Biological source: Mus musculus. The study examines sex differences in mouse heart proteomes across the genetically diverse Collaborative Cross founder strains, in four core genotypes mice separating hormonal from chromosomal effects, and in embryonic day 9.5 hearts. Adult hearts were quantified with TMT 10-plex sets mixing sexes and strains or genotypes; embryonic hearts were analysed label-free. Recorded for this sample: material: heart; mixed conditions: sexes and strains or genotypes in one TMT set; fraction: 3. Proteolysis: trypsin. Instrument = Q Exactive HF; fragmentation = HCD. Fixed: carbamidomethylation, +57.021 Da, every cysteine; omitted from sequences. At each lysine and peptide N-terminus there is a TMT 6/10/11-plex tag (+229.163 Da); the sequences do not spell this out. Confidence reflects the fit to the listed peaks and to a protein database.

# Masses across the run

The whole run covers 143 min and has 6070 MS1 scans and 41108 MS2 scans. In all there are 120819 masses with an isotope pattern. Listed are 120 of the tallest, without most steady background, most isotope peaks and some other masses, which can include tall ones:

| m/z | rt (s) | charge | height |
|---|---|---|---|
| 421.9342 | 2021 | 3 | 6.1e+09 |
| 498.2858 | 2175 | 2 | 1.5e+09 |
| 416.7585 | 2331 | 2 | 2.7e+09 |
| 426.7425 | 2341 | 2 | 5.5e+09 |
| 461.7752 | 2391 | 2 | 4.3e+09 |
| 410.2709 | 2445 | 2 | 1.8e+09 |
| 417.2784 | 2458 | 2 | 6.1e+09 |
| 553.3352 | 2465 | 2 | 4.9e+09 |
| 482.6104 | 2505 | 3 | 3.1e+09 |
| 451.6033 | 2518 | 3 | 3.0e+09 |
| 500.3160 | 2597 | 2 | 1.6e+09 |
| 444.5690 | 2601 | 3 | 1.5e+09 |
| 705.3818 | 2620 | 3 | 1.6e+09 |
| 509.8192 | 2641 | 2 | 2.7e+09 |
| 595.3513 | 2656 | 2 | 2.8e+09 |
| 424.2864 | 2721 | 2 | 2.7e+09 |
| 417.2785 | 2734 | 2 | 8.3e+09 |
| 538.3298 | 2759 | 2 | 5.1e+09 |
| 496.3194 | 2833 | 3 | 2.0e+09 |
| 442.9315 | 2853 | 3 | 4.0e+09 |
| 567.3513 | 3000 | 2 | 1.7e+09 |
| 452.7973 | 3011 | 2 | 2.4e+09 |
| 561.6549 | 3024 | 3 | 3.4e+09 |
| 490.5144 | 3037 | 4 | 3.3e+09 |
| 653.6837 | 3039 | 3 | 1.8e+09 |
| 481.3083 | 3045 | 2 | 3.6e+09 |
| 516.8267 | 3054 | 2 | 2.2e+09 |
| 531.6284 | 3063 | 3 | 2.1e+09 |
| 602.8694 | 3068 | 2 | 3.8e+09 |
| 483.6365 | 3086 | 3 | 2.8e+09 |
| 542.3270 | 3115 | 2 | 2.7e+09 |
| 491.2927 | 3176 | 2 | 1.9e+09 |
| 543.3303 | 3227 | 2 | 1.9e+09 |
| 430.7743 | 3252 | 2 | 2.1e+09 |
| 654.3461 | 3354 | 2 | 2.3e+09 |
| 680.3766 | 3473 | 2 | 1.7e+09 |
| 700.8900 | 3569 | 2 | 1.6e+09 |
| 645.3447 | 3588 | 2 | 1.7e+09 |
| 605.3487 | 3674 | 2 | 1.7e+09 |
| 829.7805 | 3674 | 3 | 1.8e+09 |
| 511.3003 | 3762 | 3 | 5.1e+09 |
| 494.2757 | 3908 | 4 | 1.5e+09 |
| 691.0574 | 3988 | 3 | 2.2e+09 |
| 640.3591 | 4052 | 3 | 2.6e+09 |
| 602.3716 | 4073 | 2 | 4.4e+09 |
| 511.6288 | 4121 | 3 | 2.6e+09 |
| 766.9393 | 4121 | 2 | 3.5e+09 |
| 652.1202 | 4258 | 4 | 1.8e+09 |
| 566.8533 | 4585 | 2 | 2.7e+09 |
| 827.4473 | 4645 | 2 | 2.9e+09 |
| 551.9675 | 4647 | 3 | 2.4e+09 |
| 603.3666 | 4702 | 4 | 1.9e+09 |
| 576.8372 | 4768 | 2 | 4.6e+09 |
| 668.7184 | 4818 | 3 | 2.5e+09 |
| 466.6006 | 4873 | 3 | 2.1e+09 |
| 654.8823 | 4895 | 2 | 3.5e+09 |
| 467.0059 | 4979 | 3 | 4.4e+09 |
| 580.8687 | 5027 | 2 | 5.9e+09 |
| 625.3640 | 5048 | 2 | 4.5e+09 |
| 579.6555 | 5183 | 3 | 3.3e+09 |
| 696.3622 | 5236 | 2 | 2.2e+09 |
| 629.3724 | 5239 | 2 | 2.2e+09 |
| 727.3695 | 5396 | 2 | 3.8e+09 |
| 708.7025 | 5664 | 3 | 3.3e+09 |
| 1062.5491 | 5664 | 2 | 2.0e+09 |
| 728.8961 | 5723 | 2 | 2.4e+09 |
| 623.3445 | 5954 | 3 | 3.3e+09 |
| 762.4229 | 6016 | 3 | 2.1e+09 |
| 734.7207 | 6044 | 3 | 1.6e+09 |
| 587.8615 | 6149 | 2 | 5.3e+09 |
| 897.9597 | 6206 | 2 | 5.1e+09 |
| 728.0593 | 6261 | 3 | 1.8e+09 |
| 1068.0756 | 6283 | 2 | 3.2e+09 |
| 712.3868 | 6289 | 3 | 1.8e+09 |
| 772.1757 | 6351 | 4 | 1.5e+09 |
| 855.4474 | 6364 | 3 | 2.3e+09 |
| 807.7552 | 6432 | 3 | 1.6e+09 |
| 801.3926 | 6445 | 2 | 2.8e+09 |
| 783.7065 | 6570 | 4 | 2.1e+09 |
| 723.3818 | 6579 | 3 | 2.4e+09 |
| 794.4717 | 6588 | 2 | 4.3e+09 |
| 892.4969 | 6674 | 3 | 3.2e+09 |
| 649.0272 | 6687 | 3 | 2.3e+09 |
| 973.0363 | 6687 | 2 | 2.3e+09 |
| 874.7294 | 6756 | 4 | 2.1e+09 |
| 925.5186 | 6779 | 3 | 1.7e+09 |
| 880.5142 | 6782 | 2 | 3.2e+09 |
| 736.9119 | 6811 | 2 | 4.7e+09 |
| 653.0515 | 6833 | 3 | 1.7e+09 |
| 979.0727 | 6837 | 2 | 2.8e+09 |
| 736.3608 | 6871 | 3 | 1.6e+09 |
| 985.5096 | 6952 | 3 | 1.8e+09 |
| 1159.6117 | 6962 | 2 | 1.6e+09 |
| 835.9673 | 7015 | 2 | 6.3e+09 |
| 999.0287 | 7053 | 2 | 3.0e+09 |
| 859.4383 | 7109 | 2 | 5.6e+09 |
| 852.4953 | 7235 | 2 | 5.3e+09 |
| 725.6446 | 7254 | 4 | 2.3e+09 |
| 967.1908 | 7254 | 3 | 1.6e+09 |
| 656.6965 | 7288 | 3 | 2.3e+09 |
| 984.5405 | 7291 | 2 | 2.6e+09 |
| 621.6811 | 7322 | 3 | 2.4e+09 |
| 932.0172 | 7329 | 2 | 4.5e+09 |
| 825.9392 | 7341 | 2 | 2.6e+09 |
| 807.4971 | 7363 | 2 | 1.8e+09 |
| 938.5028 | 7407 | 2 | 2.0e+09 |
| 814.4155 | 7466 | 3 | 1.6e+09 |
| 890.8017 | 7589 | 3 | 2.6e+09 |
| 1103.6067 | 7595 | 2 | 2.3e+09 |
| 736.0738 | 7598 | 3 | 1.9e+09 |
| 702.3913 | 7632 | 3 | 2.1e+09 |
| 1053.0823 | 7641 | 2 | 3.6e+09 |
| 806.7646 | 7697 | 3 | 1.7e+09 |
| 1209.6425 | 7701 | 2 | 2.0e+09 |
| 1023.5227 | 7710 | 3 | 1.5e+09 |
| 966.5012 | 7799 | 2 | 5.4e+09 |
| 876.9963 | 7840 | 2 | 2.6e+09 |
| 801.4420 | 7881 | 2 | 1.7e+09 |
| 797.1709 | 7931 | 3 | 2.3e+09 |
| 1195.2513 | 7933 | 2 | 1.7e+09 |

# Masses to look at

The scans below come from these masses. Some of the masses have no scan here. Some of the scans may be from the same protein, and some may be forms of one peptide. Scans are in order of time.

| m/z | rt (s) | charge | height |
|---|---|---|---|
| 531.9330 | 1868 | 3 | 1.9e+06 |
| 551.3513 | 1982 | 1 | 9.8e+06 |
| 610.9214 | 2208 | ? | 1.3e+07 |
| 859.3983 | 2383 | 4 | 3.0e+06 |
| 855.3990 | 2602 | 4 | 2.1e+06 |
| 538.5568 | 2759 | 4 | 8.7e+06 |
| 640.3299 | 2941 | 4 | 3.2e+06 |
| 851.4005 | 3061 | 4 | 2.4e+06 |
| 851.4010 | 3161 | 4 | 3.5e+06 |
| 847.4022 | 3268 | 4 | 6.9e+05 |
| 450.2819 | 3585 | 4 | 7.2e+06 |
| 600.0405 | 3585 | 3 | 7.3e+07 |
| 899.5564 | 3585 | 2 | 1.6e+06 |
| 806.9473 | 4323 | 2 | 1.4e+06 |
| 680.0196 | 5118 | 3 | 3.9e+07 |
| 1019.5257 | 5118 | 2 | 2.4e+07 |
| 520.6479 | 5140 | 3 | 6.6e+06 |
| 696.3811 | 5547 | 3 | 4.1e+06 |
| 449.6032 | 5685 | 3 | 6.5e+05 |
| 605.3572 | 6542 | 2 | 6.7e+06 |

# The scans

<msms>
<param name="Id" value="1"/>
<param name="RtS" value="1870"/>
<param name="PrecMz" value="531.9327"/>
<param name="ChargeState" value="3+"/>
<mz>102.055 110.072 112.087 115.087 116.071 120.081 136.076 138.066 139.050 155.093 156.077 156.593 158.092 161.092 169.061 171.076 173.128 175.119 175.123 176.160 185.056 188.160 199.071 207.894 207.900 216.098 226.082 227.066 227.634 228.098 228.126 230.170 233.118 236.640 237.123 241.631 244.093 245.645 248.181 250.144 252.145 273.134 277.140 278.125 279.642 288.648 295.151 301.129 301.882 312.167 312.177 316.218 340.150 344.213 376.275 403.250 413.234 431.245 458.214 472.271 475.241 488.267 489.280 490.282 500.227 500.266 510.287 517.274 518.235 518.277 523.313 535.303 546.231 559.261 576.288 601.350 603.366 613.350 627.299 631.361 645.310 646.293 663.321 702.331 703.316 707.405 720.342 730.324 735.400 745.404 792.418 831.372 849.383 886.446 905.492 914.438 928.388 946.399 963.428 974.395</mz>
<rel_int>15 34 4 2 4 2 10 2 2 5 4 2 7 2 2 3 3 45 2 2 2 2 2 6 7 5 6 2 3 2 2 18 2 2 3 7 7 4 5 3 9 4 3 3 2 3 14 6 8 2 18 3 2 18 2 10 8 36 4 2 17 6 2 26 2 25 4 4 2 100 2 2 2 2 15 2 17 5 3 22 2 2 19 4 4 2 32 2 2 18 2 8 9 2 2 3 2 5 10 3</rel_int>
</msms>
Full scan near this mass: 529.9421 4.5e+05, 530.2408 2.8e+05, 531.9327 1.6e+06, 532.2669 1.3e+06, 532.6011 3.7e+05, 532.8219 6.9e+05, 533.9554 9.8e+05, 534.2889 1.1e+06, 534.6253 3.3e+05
First choice: NSSINEGSTYHR 0.99
From: Protein phosphatase 1 regulatory subunit 12A (Ppp1r12a, Q9DBR7)
Assigned peaks: b3 (518.277); y1 (175.119); b2 (431.245); immonium H (110.072); y6 (720.342); a3 (490.282); b3-H2O (500.266); b4 (631.361); y5 (663.321); b5 (745.404); b1 (344.213); tag ion (230.170); y2 (312.177); y3 (475.241); a4 (603.366); y4 (576.288); immonium E (102.055); y2-NH3 (295.151); y8 (963.428); a2 (403.250); immonium Y (136.076); y7 (849.383); y7-H2O (831.372); b2-H2O (413.234); NE internal (244.093); y1-NH3 (158.092); YH internal (301.129); NE-H2O internal (226.082); NE-CO internal (216.098); y8-NH3 (946.399); b4-H2O (613.350); y6-NH3 (703.316); y3-NH3 (458.214); y6-H2O (702.331); immonium R-NH3 (112.087); YH-CO internal (273.134); a1 (316.218); b7-NH3 (914.438); y4²⁺ (288.648); y4-H2O²⁺ (279.642); y5-NH3 (646.293); y5-H2O (645.310); y4-NH3 (559.261); y2²⁺ (156.593)

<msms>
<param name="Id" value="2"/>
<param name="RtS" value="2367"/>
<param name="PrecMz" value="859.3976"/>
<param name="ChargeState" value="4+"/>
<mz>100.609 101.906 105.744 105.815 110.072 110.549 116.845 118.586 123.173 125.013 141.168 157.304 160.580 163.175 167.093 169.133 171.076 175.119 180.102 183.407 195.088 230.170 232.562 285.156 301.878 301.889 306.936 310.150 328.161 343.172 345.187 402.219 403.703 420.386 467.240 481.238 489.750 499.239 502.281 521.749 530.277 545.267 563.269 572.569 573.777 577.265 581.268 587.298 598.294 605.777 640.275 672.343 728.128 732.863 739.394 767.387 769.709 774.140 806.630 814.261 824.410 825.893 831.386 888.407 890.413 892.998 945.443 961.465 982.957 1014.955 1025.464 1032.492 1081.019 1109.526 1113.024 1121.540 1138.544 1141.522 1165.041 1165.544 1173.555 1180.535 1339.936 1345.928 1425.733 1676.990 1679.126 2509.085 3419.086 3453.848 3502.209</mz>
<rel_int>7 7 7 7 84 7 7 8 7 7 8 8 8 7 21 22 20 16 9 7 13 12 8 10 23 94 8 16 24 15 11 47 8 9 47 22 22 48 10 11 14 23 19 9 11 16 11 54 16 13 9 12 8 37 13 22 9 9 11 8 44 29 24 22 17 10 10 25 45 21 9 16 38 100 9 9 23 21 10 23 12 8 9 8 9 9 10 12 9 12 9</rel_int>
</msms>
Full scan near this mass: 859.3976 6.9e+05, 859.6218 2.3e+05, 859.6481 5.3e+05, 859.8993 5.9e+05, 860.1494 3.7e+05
First choice: GDQGPM(+15.99)GHQGPVGQEGEP(+15.99)GRP(+15.99)GSP(+15.99)GLP(+15.99)GM(+15.99)P(+15.99)GR 0.20; else GDQGP(+15.99)MGHQGPVGQEGEP(+15.99)GRP(+15.99)GSP(+15.99)GLP(+15.99)GM(+15.99)P(+15.99)GR 0.15
The doubt is over which residue is modified.
From: Collagen alpha-2(IV) chain (Col4a2, P08122), if the peptide is right
Assigned peaks under the best match: y23-CH4SO²⁺ (1109.526); immonium H (110.072); b4 (587.298); b2 (402.219); y20-CH4SO²⁺ (982.957); b7-CH4SO (824.410); y22-CH4SO²⁺ (1081.019); b8-CH4SO (961.465); b6 (831.386); y3-NH3 (328.161); y12-CH4SO (1138.544); b6-CH4SO (767.387); b7 (888.407); y20²⁺ (1014.955); y23²⁺ (1141.522); y1 (175.119); b9²⁺ (577.265); y6-CH4SO (598.294); b3 (530.277); b10²⁺ (605.777); tag ion (230.170); y3 (345.187); y9 (945.443); VGQ internal (285.156); a3 (502.281); b8 (1025.464); y22²⁺ (1113.024)

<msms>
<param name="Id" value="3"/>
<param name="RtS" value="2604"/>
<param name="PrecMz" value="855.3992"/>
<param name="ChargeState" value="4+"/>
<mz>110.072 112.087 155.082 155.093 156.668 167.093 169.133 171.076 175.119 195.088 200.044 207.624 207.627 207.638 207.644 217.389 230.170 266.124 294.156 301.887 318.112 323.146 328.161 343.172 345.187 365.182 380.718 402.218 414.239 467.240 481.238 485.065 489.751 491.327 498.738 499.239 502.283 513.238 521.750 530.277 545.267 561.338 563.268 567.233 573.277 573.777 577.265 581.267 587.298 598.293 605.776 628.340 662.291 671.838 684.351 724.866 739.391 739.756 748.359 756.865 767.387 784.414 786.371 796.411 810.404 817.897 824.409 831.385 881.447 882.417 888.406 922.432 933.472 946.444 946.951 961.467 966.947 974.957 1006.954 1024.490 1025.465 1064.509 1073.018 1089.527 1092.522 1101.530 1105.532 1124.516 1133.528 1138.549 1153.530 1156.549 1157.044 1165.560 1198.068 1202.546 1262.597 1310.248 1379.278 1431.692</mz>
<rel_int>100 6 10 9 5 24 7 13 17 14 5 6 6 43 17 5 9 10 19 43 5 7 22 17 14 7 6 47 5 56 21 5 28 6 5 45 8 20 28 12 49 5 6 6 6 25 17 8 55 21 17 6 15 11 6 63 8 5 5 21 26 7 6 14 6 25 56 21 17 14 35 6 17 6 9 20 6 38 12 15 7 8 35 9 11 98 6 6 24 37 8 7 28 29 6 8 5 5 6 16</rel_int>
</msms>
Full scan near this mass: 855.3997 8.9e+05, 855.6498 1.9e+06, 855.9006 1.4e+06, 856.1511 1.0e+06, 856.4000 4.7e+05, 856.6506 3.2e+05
First choice: GDQGP(+15.99)MGHQGPVGQEGEPGRP(+15.99)GSP(+15.99)GLP(+15.99)GM(+15.99)P(+15.99)GR 0.20; else GDQGPM(+15.99)GHQGPVGQEGEP(+15.99)GRPGSP(+15.99)GLP(+15.99)GM(+15.99)P(+15.99)GR 0.15
The doubt is over which residue is modified.
From: Collagen alpha-2(IV) chain (Col4a2, P08122), if the peptide is right
Assigned peaks under the best match: immonium H (110.072); y23-CH4SO²⁺ (1101.530); y15-CH4SO²⁺ (724.866); b4 (587.298); b2 (402.218); y20-CH4SO²⁺ (974.957); y12-CH4SO (1138.549); b7 (888.406); y23²⁺ (1133.528); y3-NH3 (328.161); y6-CH4SO (598.293); b6 (831.385); y15²⁺ (756.865); b8²⁺ (513.238); y1 (175.119); b10²⁺ (605.776); b9²⁺ (577.265); y9-CH4SO (881.447); y6 (662.291); y3 (345.187); b3 (530.277); y20²⁺ (1006.954); tag ion (230.170); b9 (1153.530); y12 (1202.546); a3 (502.283); GHQ internal (323.146); b8 (1025.465); P(+15.99)MGHQ internal (567.233); y23-H2O²⁺ (1124.516); immonium R-NH3 (112.087); P(+15.99)GM(+15.99) internal (318.112)

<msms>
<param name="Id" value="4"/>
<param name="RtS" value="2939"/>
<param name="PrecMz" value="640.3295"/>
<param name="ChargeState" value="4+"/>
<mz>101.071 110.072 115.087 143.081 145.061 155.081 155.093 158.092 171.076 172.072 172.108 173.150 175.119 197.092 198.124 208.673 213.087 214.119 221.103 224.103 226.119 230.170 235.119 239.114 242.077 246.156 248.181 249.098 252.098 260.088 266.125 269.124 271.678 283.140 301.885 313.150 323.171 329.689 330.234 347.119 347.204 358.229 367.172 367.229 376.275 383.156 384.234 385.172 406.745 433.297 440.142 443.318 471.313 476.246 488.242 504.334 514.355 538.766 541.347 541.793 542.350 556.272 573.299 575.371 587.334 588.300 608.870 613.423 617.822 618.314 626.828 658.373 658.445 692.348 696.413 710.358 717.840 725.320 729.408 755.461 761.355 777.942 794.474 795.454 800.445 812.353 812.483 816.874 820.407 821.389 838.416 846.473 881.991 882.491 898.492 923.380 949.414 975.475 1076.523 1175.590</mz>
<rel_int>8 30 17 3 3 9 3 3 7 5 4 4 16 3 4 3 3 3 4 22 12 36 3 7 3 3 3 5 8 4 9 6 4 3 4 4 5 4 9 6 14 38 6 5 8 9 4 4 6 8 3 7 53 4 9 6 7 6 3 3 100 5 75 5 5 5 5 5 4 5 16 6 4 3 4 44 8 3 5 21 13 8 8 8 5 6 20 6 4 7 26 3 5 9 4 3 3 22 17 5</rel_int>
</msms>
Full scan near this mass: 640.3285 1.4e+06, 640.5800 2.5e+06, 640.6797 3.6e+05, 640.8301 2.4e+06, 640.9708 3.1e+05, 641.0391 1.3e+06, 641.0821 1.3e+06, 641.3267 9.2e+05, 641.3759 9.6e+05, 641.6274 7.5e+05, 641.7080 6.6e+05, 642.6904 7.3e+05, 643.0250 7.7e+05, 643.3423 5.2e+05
First choice: QLAVNGPQSGSDVTHQHPETAR 0.99
From: Beta-taxilin (Txlnb, Q8VBT1)
Assigned peaks: b3 (542.350); y5 (573.299); b2 (471.313); y6 (710.358); b1 (358.229); tag ion (230.170); immonium H (110.072); y7 (838.416); y8 (975.475); b5 (755.461); b6 (812.483); y9 (1076.523); y1 (175.119); y3 (347.204); y14²⁺ (761.355); PQ internal (226.119); y8²⁺ (488.242); a1 (330.234); GP internal (155.081); HQ internal (266.125); b6-H2O (794.474); immonium Q (101.071); b6-NH3 (795.454); y13²⁺ (717.840); TH internal (239.114); a2 (443.318); a3 (514.355); y7-NH3 (821.389); y9²⁺ (538.766); THQ internal (367.172); SGSD internal (347.119); y15-NH3²⁺ (816.874); NGP internal (269.124); y5-NH3 (556.272); y10²⁺ (588.300); y10 (1175.590); NG internal (172.072); y4 (476.246); PQS internal (313.150); PQ-CO internal (198.124); TH-H2O internal (221.103); GSD internal (260.088); y7-H2O (820.407); y2 (246.156); y6-H2O (692.348); VN internal (214.119); GSD-H2O internal (242.077); y1-NH3 (158.092); GPQ internal (283.140); HP internal (235.119); SG internal (145.061)

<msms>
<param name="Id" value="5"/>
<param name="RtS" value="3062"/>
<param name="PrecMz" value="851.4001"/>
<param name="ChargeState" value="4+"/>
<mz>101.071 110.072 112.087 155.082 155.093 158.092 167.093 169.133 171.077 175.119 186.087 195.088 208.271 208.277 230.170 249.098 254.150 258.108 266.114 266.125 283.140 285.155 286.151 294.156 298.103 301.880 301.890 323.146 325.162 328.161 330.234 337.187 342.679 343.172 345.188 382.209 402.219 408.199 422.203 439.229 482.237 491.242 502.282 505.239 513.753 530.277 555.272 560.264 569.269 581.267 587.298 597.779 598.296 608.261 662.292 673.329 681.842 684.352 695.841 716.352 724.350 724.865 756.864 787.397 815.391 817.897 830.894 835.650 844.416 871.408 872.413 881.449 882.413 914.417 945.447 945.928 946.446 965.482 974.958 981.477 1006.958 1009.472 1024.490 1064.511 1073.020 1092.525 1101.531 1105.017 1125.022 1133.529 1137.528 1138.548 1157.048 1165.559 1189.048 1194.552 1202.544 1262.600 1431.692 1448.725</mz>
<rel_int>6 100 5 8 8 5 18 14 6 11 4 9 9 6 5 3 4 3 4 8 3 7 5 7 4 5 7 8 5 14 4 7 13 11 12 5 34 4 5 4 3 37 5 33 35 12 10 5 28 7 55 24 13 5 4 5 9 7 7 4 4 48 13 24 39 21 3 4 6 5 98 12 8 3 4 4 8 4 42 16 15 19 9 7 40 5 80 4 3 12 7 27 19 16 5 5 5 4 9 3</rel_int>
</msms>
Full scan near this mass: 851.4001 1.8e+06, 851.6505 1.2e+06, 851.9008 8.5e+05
First choice: GDQGPMGHQGPVGQEGEPGRP(+15.99)GSP(+15.99)GLP(+15.99)GM(+15.99)P(+15.99)GR 0.70
From: Collagen alpha-2(IV) chain (Col4a2, P08122), if the peptide is right
Assigned peaks: immonium H (110.072); b7 (872.413); y23-CH4SO²⁺ (1101.531); b4 (587.298); y15-CH4SO²⁺ (724.865); y20-CH4SO²⁺ (974.958); y22-CH4SO²⁺ (1073.020); b6 (815.391); b2 (402.219); b8²⁺ (505.239); b9²⁺ (569.269); y12-CH4SO (1138.548); b10²⁺ (597.779); a6 (787.397); b8 (1009.472); GH-CO internal (167.093); a8 (981.477); y20²⁺ (1006.958); y3-NH3 (328.161); y6-CH4SO (598.296); y15²⁺ (756.864); b3 (530.277); y3 (345.188); y9-CH4SO (881.449); y23²⁺ (1133.529); y1 (175.119); GH internal (195.088); HQ internal (266.125); y18-CH4SO²⁺ (882.413); GP internal (155.082); GHQ internal (323.146); b5 (684.352); b9 (1137.528); b12²⁺ (695.841); VGQ internal (285.155); a7 (844.416); immonium Q (101.071); P(+15.99)G internal (171.077); tag ion (230.170); PMGHQG internal (608.261); y12 (1202.544); b10 (1194.552); immonium R-NH3 (112.087); y24-NH3²⁺ (1189.048); b9-H2O²⁺ (560.264); y1-NH3 (158.092); QGPV internal (382.209); a3 (502.282); QG internal (186.087); y22²⁺ (1105.017); y6 (662.292); b17²⁺ (945.928); GPV internal (254.150); b13²⁺ (724.350); y9 (945.447); y23-NH3²⁺ (1125.022); y15-CH4SO (1448.725); y18²⁺ (914.417); QE internal (258.108); QGP internal (283.140)

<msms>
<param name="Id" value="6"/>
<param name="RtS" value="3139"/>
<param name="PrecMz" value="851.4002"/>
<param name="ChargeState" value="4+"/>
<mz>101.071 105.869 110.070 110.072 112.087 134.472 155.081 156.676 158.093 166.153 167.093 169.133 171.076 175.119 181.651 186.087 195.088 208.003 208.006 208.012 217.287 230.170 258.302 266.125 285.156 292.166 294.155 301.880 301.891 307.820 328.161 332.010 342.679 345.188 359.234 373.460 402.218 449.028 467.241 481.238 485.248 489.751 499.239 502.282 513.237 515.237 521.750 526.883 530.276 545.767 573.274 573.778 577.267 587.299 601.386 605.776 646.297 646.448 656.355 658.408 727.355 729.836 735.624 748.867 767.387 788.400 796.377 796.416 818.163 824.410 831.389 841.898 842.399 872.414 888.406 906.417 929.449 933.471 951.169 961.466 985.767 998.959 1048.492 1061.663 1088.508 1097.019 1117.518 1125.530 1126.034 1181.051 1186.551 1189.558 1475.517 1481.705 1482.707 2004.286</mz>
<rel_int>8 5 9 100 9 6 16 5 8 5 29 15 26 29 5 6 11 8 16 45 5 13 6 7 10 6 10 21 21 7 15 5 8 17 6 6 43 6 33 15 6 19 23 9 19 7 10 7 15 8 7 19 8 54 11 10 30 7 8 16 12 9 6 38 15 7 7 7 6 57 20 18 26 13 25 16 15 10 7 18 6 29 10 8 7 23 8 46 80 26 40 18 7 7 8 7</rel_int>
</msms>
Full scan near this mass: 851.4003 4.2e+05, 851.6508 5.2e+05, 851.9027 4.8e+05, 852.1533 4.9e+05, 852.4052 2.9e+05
First choice: GDQGPM(+15.99)GHQGPVGQEGEPGRP(+15.99)GSP(+15.99)GLP(+15.99)GMP(+15.99)GR 0.60; else GDQGP(+15.99)MGHQGPVGQEGEPGRP(+15.99)GSP(+15.99)GLP(+15.99)GMP(+15.99)GR 0.10
The doubt is over which residue is modified.
From: Collagen alpha-2(IV) chain (Col4a2, P08122), if the peptide is right
Assigned peaks under the best match: immonium H (110.072); y23²⁺ M+1 (1126.034); b7-CH4SO (824.410); b4 (587.299); y23²⁺ (1125.530); b2 (402.218); y12 (1186.551); y15²⁺ (748.867); y6 (646.297); y20²⁺ (998.959); y1 (175.119); GH-CO internal (167.093); y24-NH3²⁺ (1181.051); y17²⁺ M+1 (842.399); P(+15.99)G internal (171.076); b7 (888.406); y22²⁺ (1097.019); b6 (831.389); b8²⁺ (513.237); y17²⁺ (841.898); y24²⁺ (1189.558); b8-CH4SO (961.466); y3 (345.188); y18²⁺ (906.417); GP internal (155.081); b3 (530.276); b6-CH4SO (767.387); y9 (929.449); y3-NH3 (328.161); tag ion (230.170); GH internal (195.088); VGQ internal (285.156); b10²⁺ (605.776); y21²⁺ (1048.492); a3 (502.282); immonium R-NH3 (112.087); b9²⁺ (577.267); immonium Q (101.071); y1-NH3 (158.093); y22-NH3²⁺ (1088.508); b14²⁺ (796.377); HQ internal (266.125); QG internal (186.087)

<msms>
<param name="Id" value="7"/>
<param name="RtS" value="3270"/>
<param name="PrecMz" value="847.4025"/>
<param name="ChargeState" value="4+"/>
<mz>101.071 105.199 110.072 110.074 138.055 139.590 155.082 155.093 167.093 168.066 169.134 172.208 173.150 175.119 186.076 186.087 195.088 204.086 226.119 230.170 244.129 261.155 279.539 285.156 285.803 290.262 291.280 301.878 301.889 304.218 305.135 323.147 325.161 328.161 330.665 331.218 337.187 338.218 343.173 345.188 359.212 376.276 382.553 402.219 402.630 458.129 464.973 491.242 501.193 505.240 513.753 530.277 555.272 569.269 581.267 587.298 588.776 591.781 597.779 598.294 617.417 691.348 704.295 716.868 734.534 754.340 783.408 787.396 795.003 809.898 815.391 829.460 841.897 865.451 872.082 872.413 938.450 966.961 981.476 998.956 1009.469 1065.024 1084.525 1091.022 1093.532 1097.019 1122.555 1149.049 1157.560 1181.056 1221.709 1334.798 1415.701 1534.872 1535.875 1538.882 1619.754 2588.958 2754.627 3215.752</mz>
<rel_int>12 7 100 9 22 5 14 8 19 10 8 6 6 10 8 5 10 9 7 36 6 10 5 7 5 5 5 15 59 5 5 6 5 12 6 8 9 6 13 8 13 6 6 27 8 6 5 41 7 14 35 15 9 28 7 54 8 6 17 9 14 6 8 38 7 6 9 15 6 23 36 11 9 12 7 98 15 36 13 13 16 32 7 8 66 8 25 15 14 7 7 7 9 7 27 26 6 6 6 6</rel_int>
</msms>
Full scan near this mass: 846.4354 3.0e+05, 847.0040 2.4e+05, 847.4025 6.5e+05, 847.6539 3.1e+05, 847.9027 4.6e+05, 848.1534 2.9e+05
First choice: GDQGPMGHQGPVGQEGEP(+15.99)GRPGSP(+15.99)GLP(+15.99)GMP(+15.99)GR 0.20; else GDQGPMGHQGPVGQEGEP(+15.99)GRP(+15.99)GSP(+15.99)GLPGMP(+15.99)GR 0.10
The doubt is over which residue is modified.
From: Collagen alpha-2(IV) chain (Col4a2, P08122), if the peptide is right
Assigned peaks under the best match: immonium H (110.072); b7 (872.413); b4 (587.298); b6 (815.391); tag ion (230.170); b9²⁺ (569.269); b2 (402.219); b10²⁺ (597.779); b8 (1009.469); a6 (787.396); b3 (530.277); b8²⁺ (505.240); y20²⁺ (998.956); a8 (981.476); y3-NH3 (328.161); immonium Q (101.071); y1 (175.119); y17²⁺ (841.897); y22²⁺ (1097.019); y3 (345.188); b10-H2O²⁺ (588.776); y24-NH3²⁺ (1181.056); VGQ internal (285.156); GHQ internal (323.147)

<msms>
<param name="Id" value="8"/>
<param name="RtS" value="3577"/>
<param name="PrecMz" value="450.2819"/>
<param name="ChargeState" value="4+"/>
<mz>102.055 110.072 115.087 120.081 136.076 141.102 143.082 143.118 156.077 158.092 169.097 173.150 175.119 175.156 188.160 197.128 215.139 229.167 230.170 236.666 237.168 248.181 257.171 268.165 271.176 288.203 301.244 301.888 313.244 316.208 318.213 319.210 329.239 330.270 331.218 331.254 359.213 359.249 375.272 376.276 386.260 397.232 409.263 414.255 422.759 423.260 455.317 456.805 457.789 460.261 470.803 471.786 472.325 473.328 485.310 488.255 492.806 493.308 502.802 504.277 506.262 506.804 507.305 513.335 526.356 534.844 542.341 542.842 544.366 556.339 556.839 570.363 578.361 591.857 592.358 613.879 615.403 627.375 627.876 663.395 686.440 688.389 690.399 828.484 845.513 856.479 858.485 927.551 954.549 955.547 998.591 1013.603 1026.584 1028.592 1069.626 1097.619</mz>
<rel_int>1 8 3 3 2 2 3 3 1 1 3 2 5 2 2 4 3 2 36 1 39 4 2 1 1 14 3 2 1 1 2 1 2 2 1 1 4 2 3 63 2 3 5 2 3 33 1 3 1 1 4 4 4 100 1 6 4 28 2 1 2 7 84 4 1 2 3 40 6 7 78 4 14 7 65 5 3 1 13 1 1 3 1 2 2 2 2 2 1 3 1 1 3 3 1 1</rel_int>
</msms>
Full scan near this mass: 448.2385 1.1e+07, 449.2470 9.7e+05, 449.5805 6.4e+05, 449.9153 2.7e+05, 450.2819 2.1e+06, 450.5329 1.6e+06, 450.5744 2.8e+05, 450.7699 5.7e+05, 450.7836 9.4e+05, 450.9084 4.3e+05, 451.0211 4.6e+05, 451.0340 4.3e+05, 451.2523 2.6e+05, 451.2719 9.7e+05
First choice: EEKPAVAAAPK 0.99
From: Alpha-crystallin B chain (Cryab, P23927)
Assigned peaks: y2 (473.328); b5²⁺ (507.305); b6²⁺ (556.839); b7²⁺ (592.358); y1 (376.276); y2²⁺ (237.168); tag ion (230.170); b3²⁺ (423.260); b8²⁺ (627.876); b2 (488.255); y3 (544.366); b4²⁺ (471.786); b1 (359.213); y4 (615.403); AA-CO internal (115.087); AA internal (143.082); PA internal (169.097); b3-H2O²⁺ (414.255); PA-CO internal (141.102); b3-NH3 (828.484); b3 (845.513); y1-NH3 (359.249); a2 (460.261); immonium E (102.055); y2-H2O (455.317); b5 (1013.603); a1 (331.218); PAV internal (268.165); y5 (686.440); y3-H2O (526.356); b9²⁺ (663.395)

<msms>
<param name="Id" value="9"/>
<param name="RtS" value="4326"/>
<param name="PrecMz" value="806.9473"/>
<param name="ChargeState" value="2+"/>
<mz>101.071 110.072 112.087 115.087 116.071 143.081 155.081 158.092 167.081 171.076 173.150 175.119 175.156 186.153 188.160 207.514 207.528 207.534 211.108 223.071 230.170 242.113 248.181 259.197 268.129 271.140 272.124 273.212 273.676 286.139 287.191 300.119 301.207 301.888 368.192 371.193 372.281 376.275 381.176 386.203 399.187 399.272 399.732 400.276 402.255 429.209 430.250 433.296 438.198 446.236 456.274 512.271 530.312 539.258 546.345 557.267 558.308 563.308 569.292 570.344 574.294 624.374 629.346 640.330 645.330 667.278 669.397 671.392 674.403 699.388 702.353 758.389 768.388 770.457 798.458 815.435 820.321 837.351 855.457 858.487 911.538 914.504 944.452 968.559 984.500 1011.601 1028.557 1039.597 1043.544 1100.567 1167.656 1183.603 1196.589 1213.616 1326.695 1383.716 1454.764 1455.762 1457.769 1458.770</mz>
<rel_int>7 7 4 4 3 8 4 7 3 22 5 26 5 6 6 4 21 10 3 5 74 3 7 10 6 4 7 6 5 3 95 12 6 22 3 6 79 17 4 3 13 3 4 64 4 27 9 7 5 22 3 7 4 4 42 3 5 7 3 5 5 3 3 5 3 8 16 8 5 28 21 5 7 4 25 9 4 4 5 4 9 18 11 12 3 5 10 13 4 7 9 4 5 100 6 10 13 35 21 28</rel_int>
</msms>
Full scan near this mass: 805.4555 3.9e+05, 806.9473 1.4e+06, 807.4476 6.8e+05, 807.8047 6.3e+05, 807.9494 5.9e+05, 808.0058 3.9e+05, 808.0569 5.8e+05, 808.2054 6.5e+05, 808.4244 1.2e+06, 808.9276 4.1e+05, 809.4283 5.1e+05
First choice: GIP(+15.99)GEVLGAQP(+15.99)GTR 0.75
From: Collagen alpha-2(IV) chain (Col4a2, P08122), if the peptide is right
Assigned peaks: y12 (1213.616); b1 (287.191); a2 (372.281); tag ion (230.170); b2 (400.276); b5 (699.388); y4-NH3 (429.209); y1 (175.119); b6 (798.458); y4 (446.236); P(+15.99)G internal (171.076); y7 (702.353); y9 (914.504); P(+15.99)GEV internal (399.187); b9 (1039.597); P(+15.99)GE internal (300.119); b8 (968.559); a1 (259.197); b7 (911.538); b10 (1167.656); y8 (815.435); a5 (671.392); P(+15.99)G-CO internal (143.081); y11 (1100.567); P(+15.99)GT internal (272.124); immonium Q (101.071); P(+15.99)GEVL internal (512.271); y1-NH3 (158.092); y13 (1326.695); GEV-H2O internal (268.129); a9 (1011.601); b4 (570.344); y5 (574.294); y12-NH3 (1196.589); y10 (1043.544); immonium R-NH3 (112.087); a6 (770.457); GEV internal (286.139); y5-NH3 (557.267); y6 (645.330); QP(+15.99) internal (242.113); P(+15.99)GEVLG internal (569.292)

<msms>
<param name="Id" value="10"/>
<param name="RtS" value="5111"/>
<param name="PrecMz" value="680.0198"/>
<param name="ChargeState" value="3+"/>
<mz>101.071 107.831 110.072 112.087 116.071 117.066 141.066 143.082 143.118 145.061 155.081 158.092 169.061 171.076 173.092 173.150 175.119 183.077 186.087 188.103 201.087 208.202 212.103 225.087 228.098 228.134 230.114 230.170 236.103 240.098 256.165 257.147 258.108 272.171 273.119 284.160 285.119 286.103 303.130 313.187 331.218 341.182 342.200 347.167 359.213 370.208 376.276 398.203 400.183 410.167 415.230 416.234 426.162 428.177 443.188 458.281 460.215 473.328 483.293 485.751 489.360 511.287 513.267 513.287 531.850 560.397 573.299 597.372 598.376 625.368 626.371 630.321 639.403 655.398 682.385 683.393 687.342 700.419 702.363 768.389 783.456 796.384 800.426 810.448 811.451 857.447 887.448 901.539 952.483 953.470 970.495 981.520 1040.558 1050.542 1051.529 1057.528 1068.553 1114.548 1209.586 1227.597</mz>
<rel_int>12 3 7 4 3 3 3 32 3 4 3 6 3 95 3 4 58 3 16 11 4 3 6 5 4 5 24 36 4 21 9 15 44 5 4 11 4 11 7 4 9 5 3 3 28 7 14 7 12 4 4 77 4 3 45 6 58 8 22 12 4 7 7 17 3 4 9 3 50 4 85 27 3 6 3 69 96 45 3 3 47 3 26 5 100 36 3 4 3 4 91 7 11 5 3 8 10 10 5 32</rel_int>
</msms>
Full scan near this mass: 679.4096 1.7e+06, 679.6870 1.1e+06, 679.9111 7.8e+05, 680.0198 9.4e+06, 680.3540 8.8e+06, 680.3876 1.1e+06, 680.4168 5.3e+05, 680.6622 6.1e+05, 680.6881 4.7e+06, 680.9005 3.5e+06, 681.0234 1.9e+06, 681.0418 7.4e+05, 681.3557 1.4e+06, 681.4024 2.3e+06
First choice: EGPLGQP(+15.99)GSP(+15.99)GLGGLP(+15.99)GDR 0.90
From: Collagen alpha-2(IV) chain (Col4a2, P08122)
Assigned peaks: b6 (811.451); y7 (687.342); P(+15.99)G internal (171.076); y10 (970.495); b4 (626.371); b2 (416.234); b5 (683.393); y4 (460.215); y1 (175.119); a4 (598.376); a6 (783.456); y4-NH3 (443.188); P(+15.99)GS internal (258.108); tag ion (230.170); y9 (857.447); y13 (1227.597); P(+15.99)G-CO internal (143.082); b1 (359.213); y6 (630.321); y8 (800.426); P(+15.99)GS-H2O internal (240.098); b3 (513.287); GQ internal (186.087); y10²⁺ (485.751); immonium Q (101.071); P(+15.99)GL internal (284.160); a9 (1040.558); P(+15.99)GD internal (286.103); b9 (1068.553); y12 (1114.548); a1 (331.218); y5 (573.299); y11 (1057.528); P(+15.99)GLGGL internal (511.287); P(+15.99)GLGG internal (398.203); b8 (981.520); a5 (655.398); y1-NH3 (158.092); P(+15.99)GLG internal (341.182); GLG internal (228.134); b9-H2O (1050.542); y13-H2O (1209.586); y2-NH3 (273.119); immonium R-NH3 (112.087); y10-NH3 (953.470); GS internal (145.061); SP(+15.99) internal (201.087); GP internal (155.081); P(+15.99)GSP(+15.99)G internal (428.177); GS-CO internal (117.066); y3 (347.167); y10-H2O (952.483); SP(+15.99)-CO internal (173.092); b9-NH3 (1051.529); SP(+15.99)-H2O internal (183.077)

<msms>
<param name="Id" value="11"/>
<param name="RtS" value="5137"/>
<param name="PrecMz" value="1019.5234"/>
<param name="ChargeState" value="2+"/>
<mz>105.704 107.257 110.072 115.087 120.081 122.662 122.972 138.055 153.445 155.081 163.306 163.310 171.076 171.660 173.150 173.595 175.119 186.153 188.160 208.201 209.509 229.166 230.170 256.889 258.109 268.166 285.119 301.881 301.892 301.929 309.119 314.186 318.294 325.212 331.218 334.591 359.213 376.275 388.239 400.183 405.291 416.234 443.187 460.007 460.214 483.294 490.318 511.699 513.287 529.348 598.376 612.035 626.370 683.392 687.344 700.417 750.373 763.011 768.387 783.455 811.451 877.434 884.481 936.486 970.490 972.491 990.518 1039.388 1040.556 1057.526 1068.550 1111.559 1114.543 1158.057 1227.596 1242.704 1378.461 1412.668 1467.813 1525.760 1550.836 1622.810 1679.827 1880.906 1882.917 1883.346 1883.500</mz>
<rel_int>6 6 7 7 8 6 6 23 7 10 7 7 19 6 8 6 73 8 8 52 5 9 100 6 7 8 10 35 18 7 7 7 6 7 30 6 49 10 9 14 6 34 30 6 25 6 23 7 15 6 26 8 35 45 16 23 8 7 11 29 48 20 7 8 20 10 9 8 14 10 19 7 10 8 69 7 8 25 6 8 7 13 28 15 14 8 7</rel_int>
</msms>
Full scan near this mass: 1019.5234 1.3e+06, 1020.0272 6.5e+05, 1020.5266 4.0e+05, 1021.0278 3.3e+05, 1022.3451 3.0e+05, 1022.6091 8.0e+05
The same neutral mass as scan 10, in a different charge state and at about the same time. Shared peaks include that scan's b9, y1, y4, y7, y10, y11, y12 and y13.
First choice: EGPLGQP(+15.99)GSP(+15.99)GLGGLP(+15.99)GDR 0.75
From: Collagen alpha-2(IV) chain (Col4a2, P08122), if the peptide is right
Assigned peaks: tag ion (230.170); y1 (175.119); y13 (1227.596); b1 (359.213); b6 (811.451); b5 (683.392); b4 (626.370); b2 (416.234); a1 (331.218); y4-NH3 (443.187); a6 (783.455); y18 (1679.827); a4 (598.376); y15 (1412.668); y4 (460.214); y10 (970.490); b9 (1068.550); P(+15.99)G internal (171.076); y7 (687.344); b3 (513.287); a9 (1040.556); y17 (1622.810); y12 (1114.543); GP internal (155.081); y11 (1057.526); a2 (388.239); y16 (1525.760); GPL internal (268.166); P(+15.99)GS internal (258.109)

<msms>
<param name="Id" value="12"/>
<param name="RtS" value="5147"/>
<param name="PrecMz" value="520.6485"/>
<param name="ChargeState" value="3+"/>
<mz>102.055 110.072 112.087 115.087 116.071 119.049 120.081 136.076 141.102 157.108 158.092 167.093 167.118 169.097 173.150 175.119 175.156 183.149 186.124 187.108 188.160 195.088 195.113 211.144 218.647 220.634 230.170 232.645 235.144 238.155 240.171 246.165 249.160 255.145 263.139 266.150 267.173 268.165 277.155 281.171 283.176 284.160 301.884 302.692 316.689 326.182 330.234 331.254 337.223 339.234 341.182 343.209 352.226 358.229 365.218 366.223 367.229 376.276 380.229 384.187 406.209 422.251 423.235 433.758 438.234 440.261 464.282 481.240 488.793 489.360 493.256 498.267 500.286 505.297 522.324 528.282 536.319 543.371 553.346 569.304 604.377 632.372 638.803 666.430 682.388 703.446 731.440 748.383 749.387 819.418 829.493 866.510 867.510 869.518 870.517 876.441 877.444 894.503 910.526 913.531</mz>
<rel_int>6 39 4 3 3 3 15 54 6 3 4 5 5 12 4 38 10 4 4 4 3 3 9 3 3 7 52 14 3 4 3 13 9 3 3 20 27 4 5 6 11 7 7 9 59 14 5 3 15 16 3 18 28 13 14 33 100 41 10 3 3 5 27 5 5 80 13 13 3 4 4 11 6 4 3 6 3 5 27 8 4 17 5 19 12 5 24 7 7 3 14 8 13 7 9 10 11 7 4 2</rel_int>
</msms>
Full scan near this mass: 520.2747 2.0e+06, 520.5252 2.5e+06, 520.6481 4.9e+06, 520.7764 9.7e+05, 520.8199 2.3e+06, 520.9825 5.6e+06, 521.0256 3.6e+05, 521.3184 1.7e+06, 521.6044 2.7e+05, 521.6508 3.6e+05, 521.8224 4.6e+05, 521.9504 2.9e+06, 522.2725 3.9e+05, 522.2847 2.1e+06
First choice: HPPAVYLLPPAR 0.99
From: Immunoglobulin heavy constant mu (Ighm, P01872)
Assigned peaks: b1 (367.229); y4 (440.261); b4²⁺ (316.689); immonium Y (136.076); tag ion (230.170); immonium H (110.072); y1 (175.119); b5²⁺ (366.223); y4-NH3 (423.235); y5 (553.346); b5 (731.440); PPA internal (266.150); y6 (666.430); y3 (343.209); b4 (632.372); a1 (339.234); PPAV internal (365.218); y3-NH3 (326.182); y7 (829.493); b2²⁺ (232.645); b2 (464.282); PA internal (169.097); PP internal (195.113); YL-CO internal (249.160); a6 (866.510); b6 (894.503); y4²⁺ (220.634); PA-CO internal (141.102); PPAVY internal (528.282); b3²⁺ (281.171); y4-H2O (422.251); YL internal (277.155); a5 (703.446); PP-CO internal (167.118); LP-CO internal (183.149); a4 (604.377); y1-NH3 (158.092); immonium R-NH3 (112.087); PAV internal (268.165); VY internal (263.139); LP internal (211.144); y5-NH3 (536.319); VY-CO internal (235.144); y1-H2O (157.108)

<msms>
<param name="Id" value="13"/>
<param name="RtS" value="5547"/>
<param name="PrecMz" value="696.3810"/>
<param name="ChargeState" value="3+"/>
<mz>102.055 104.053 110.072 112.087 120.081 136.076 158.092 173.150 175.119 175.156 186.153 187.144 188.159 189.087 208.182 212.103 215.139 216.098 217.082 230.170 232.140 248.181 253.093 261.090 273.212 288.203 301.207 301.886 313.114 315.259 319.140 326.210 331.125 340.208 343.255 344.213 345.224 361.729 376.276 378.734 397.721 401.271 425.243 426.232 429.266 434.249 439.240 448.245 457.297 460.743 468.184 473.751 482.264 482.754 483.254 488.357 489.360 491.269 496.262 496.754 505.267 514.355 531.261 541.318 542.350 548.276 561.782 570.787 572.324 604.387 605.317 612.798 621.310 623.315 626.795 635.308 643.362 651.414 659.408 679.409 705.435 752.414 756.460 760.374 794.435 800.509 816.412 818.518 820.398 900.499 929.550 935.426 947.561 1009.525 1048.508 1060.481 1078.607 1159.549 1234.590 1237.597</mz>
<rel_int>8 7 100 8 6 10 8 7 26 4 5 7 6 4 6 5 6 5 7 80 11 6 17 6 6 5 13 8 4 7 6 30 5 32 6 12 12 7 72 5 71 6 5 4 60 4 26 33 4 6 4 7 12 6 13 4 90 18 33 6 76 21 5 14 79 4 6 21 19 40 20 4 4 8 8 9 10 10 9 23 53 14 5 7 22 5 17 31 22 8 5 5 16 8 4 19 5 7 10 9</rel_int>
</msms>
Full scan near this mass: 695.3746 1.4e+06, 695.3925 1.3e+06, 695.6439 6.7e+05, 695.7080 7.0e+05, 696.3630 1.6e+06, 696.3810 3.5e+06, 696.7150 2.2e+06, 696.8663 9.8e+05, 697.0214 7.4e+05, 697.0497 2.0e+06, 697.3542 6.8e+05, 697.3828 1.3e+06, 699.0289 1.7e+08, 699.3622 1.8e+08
First choice: AQLHDTNMELTDLK 0.99
From: Protein phosphatase 1 regulatory subunit 12A (Ppp1r12a, Q9DBR7)
Assigned peaks: immonium H (110.072); y2 (489.360); tag ion (230.170); b3 (542.350); b7²⁺ (505.267); y1 (376.276); b5²⁺ (397.721); b2 (429.266); y4 (705.435); y3 (604.387); b6²⁺ (448.245); b7-H2O²⁺ (496.262); b4²⁺ (340.208); y5 (818.518); b6-H2O²⁺ (439.240); b4 (679.409); b5 (794.435); a3 (514.355); b8²⁺ (570.787); HD internal (253.093); y6 (947.561); b1 (301.207); y4-H2O²⁺ (344.213); a4 (651.414); b9²⁺ (635.308); b7 (1009.525); b9-NH3²⁺ (626.795); immonium E (102.055); immonium M (104.053); DT internal (217.082); LT-CO internal (187.144); a1 (273.212); a2 (401.271); b7-NH3²⁺ (496.754); LT internal (215.139); b8-H2O²⁺ (561.782); ME internal (261.090); y6-H2O (929.550); DTN internal (331.125); y5-H2O (800.509); TN internal (216.098); y7 (1078.607); DTN-H2O internal (313.114); HDTN internal (468.184); DT-CO internal (189.087)

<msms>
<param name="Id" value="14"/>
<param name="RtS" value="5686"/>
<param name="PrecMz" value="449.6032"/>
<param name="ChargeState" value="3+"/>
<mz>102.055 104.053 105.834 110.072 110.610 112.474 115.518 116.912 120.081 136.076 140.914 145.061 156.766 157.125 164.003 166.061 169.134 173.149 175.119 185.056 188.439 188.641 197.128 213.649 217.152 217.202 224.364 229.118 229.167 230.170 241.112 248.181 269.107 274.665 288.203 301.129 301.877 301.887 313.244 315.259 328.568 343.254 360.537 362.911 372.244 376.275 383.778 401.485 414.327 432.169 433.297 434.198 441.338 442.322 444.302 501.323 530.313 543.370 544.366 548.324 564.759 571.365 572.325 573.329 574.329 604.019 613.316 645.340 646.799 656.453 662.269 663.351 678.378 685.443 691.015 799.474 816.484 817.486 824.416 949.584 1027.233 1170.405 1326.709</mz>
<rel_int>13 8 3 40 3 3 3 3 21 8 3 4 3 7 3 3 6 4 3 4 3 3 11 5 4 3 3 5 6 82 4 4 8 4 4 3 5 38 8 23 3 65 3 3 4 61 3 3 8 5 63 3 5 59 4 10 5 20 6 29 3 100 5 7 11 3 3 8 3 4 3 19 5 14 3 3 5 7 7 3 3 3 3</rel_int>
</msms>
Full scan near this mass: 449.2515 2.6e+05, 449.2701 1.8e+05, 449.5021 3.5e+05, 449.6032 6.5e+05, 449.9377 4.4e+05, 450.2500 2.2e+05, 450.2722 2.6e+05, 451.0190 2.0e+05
First choice: IYHRDGK 0.70
From: Phosphatidylinositol 3-kinase regulatory subunit gamma (Pik3r3, Q64143), if the peptide is right
Assigned peaks: tag ion (230.170); b1 (343.254); y2 (433.297); y1 (376.275); immonium H (110.072); y3 (548.324); a1 (315.259); immonium Y (136.076); y3-H2O (530.313); y3²⁺ (274.665); y2²⁺ (217.152); y1²⁺ (188.641); b4 (799.474)
Likely interfering peptide: LTGAIMHYGNMK (4+), giving b2 (444.302); b3 (501.323); y4 (678.378); b5 (685.443); b6 (816.484)

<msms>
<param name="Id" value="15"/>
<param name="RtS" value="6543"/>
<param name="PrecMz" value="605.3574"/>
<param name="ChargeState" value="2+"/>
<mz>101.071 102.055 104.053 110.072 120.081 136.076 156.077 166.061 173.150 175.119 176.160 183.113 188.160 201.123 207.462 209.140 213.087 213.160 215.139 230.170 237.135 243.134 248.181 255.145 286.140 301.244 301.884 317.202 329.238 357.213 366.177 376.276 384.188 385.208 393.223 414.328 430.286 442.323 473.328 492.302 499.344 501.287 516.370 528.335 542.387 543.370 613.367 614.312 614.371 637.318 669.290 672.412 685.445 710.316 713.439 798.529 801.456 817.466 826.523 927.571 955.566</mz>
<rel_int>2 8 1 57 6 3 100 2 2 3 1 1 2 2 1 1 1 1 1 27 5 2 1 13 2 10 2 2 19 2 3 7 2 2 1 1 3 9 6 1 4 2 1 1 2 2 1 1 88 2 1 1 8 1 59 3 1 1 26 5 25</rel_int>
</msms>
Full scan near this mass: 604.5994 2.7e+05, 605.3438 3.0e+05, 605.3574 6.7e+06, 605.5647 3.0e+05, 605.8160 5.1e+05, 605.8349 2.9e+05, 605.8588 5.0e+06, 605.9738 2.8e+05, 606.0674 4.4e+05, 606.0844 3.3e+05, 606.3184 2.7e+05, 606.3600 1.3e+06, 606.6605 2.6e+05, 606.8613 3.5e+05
First choice: VLGDVIEVH 0.99
From: Alpha-crystallin B chain (Cryab, P23927)
Assigned peaks: y1 (156.077); b4 (614.371); b5 (713.439); immonium H (110.072); tag ion (230.170); b6 (826.523); b7 (955.566); b1 (329.238); y2 (255.145); a1 (301.244); b2 (442.323); immonium E (102.055); a5 (685.445); a7 (927.571); y2-H2O (237.135); b3 (499.344); a6 (798.529); y3-H2O (366.177); LGD internal (286.140); IE internal (243.134); LGDV internal (385.208); y3 (384.188); VI internal (213.160); IE-CO internal (215.139); a2 (414.328)

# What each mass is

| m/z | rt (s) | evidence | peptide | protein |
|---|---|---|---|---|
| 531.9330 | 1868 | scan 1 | NSSINEGSTYHR | Ppp1r12a |
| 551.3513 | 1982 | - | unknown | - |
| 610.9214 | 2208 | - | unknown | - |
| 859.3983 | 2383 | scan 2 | GDQGPM(+15.99)GHQGPVGQEGEP(+15.99)GRP(+15.99)GSP(+15.99)GLP(+15.99)GM(+15.99)P(+15.99)GR (only a guess) | Col4a2, if the peptide is right |
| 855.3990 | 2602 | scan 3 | GDQGP(+15.99)MGHQGPVGQEGEPGRP(+15.99)GSP(+15.99)GLP(+15.99)GM(+15.99)P(+15.99)GR (only a guess) | Col4a2, if the peptide is right |
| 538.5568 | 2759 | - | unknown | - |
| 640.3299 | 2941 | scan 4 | QLAVNGPQSGSDVTHQHPETAR | Txlnb |
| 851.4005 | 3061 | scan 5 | GDQGPMGHQGPVGQEGEPGRP(+15.99)GSP(+15.99)GLP(+15.99)GM(+15.99)P(+15.99)GR (uncertain) | Col4a2, if the peptide is right |
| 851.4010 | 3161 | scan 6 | GDQGPM(+15.99)GHQGPVGQEGEPGRP(+15.99)GSP(+15.99)GLP(+15.99)GMP(+15.99)GR (uncertain) | Col4a2, if the peptide is right |
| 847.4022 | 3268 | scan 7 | GDQGPMGHQGPVGQEGEP(+15.99)GRPGSP(+15.99)GLP(+15.99)GMP(+15.99)GR (only a guess) | Col4a2, if the peptide is right |
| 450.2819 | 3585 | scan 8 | EEKPAVAAAPK | Cryab |
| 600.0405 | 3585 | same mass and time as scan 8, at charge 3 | EEKPAVAAAPK | Cryab |
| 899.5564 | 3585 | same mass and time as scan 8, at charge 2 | EEKPAVAAAPK | Cryab |
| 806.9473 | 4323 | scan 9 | GIP(+15.99)GEVLGAQP(+15.99)GTR (uncertain) | Col4a2, if the peptide is right |
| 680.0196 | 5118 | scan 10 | EGPLGQP(+15.99)GSP(+15.99)GLGGLP(+15.99)GDR | Col4a2 |
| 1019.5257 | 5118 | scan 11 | EGPLGQP(+15.99)GSP(+15.99)GLGGLP(+15.99)GDR (uncertain) | Col4a2, if the peptide is right |
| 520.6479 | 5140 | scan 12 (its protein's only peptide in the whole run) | HPPAVYLLPPAR | Ighm (rests on one peptide) |
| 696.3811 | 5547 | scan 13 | AQLHDTNMELTDLK | Ppp1r12a |
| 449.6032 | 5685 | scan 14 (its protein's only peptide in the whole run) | IYHRDGK (uncertain) | Pik3r3, if the peptide is right (rests on one peptide) |
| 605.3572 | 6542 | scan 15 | VLGDVIEVH | Cryab |

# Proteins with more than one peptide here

- Scans 1 and 13: 2 peptides of Protein phosphatase 1 regulatory subunit 12A (Ppp1r12a, Q9DBR7). These scans cover residues 540-551 and 947-960 of its 1029 residues.
- Scans 8 and 15: 2 peptides of Alpha-crystallin B chain (Cryab, P23927). These scans cover residues 93-101 and 164-174 of its 175 residues.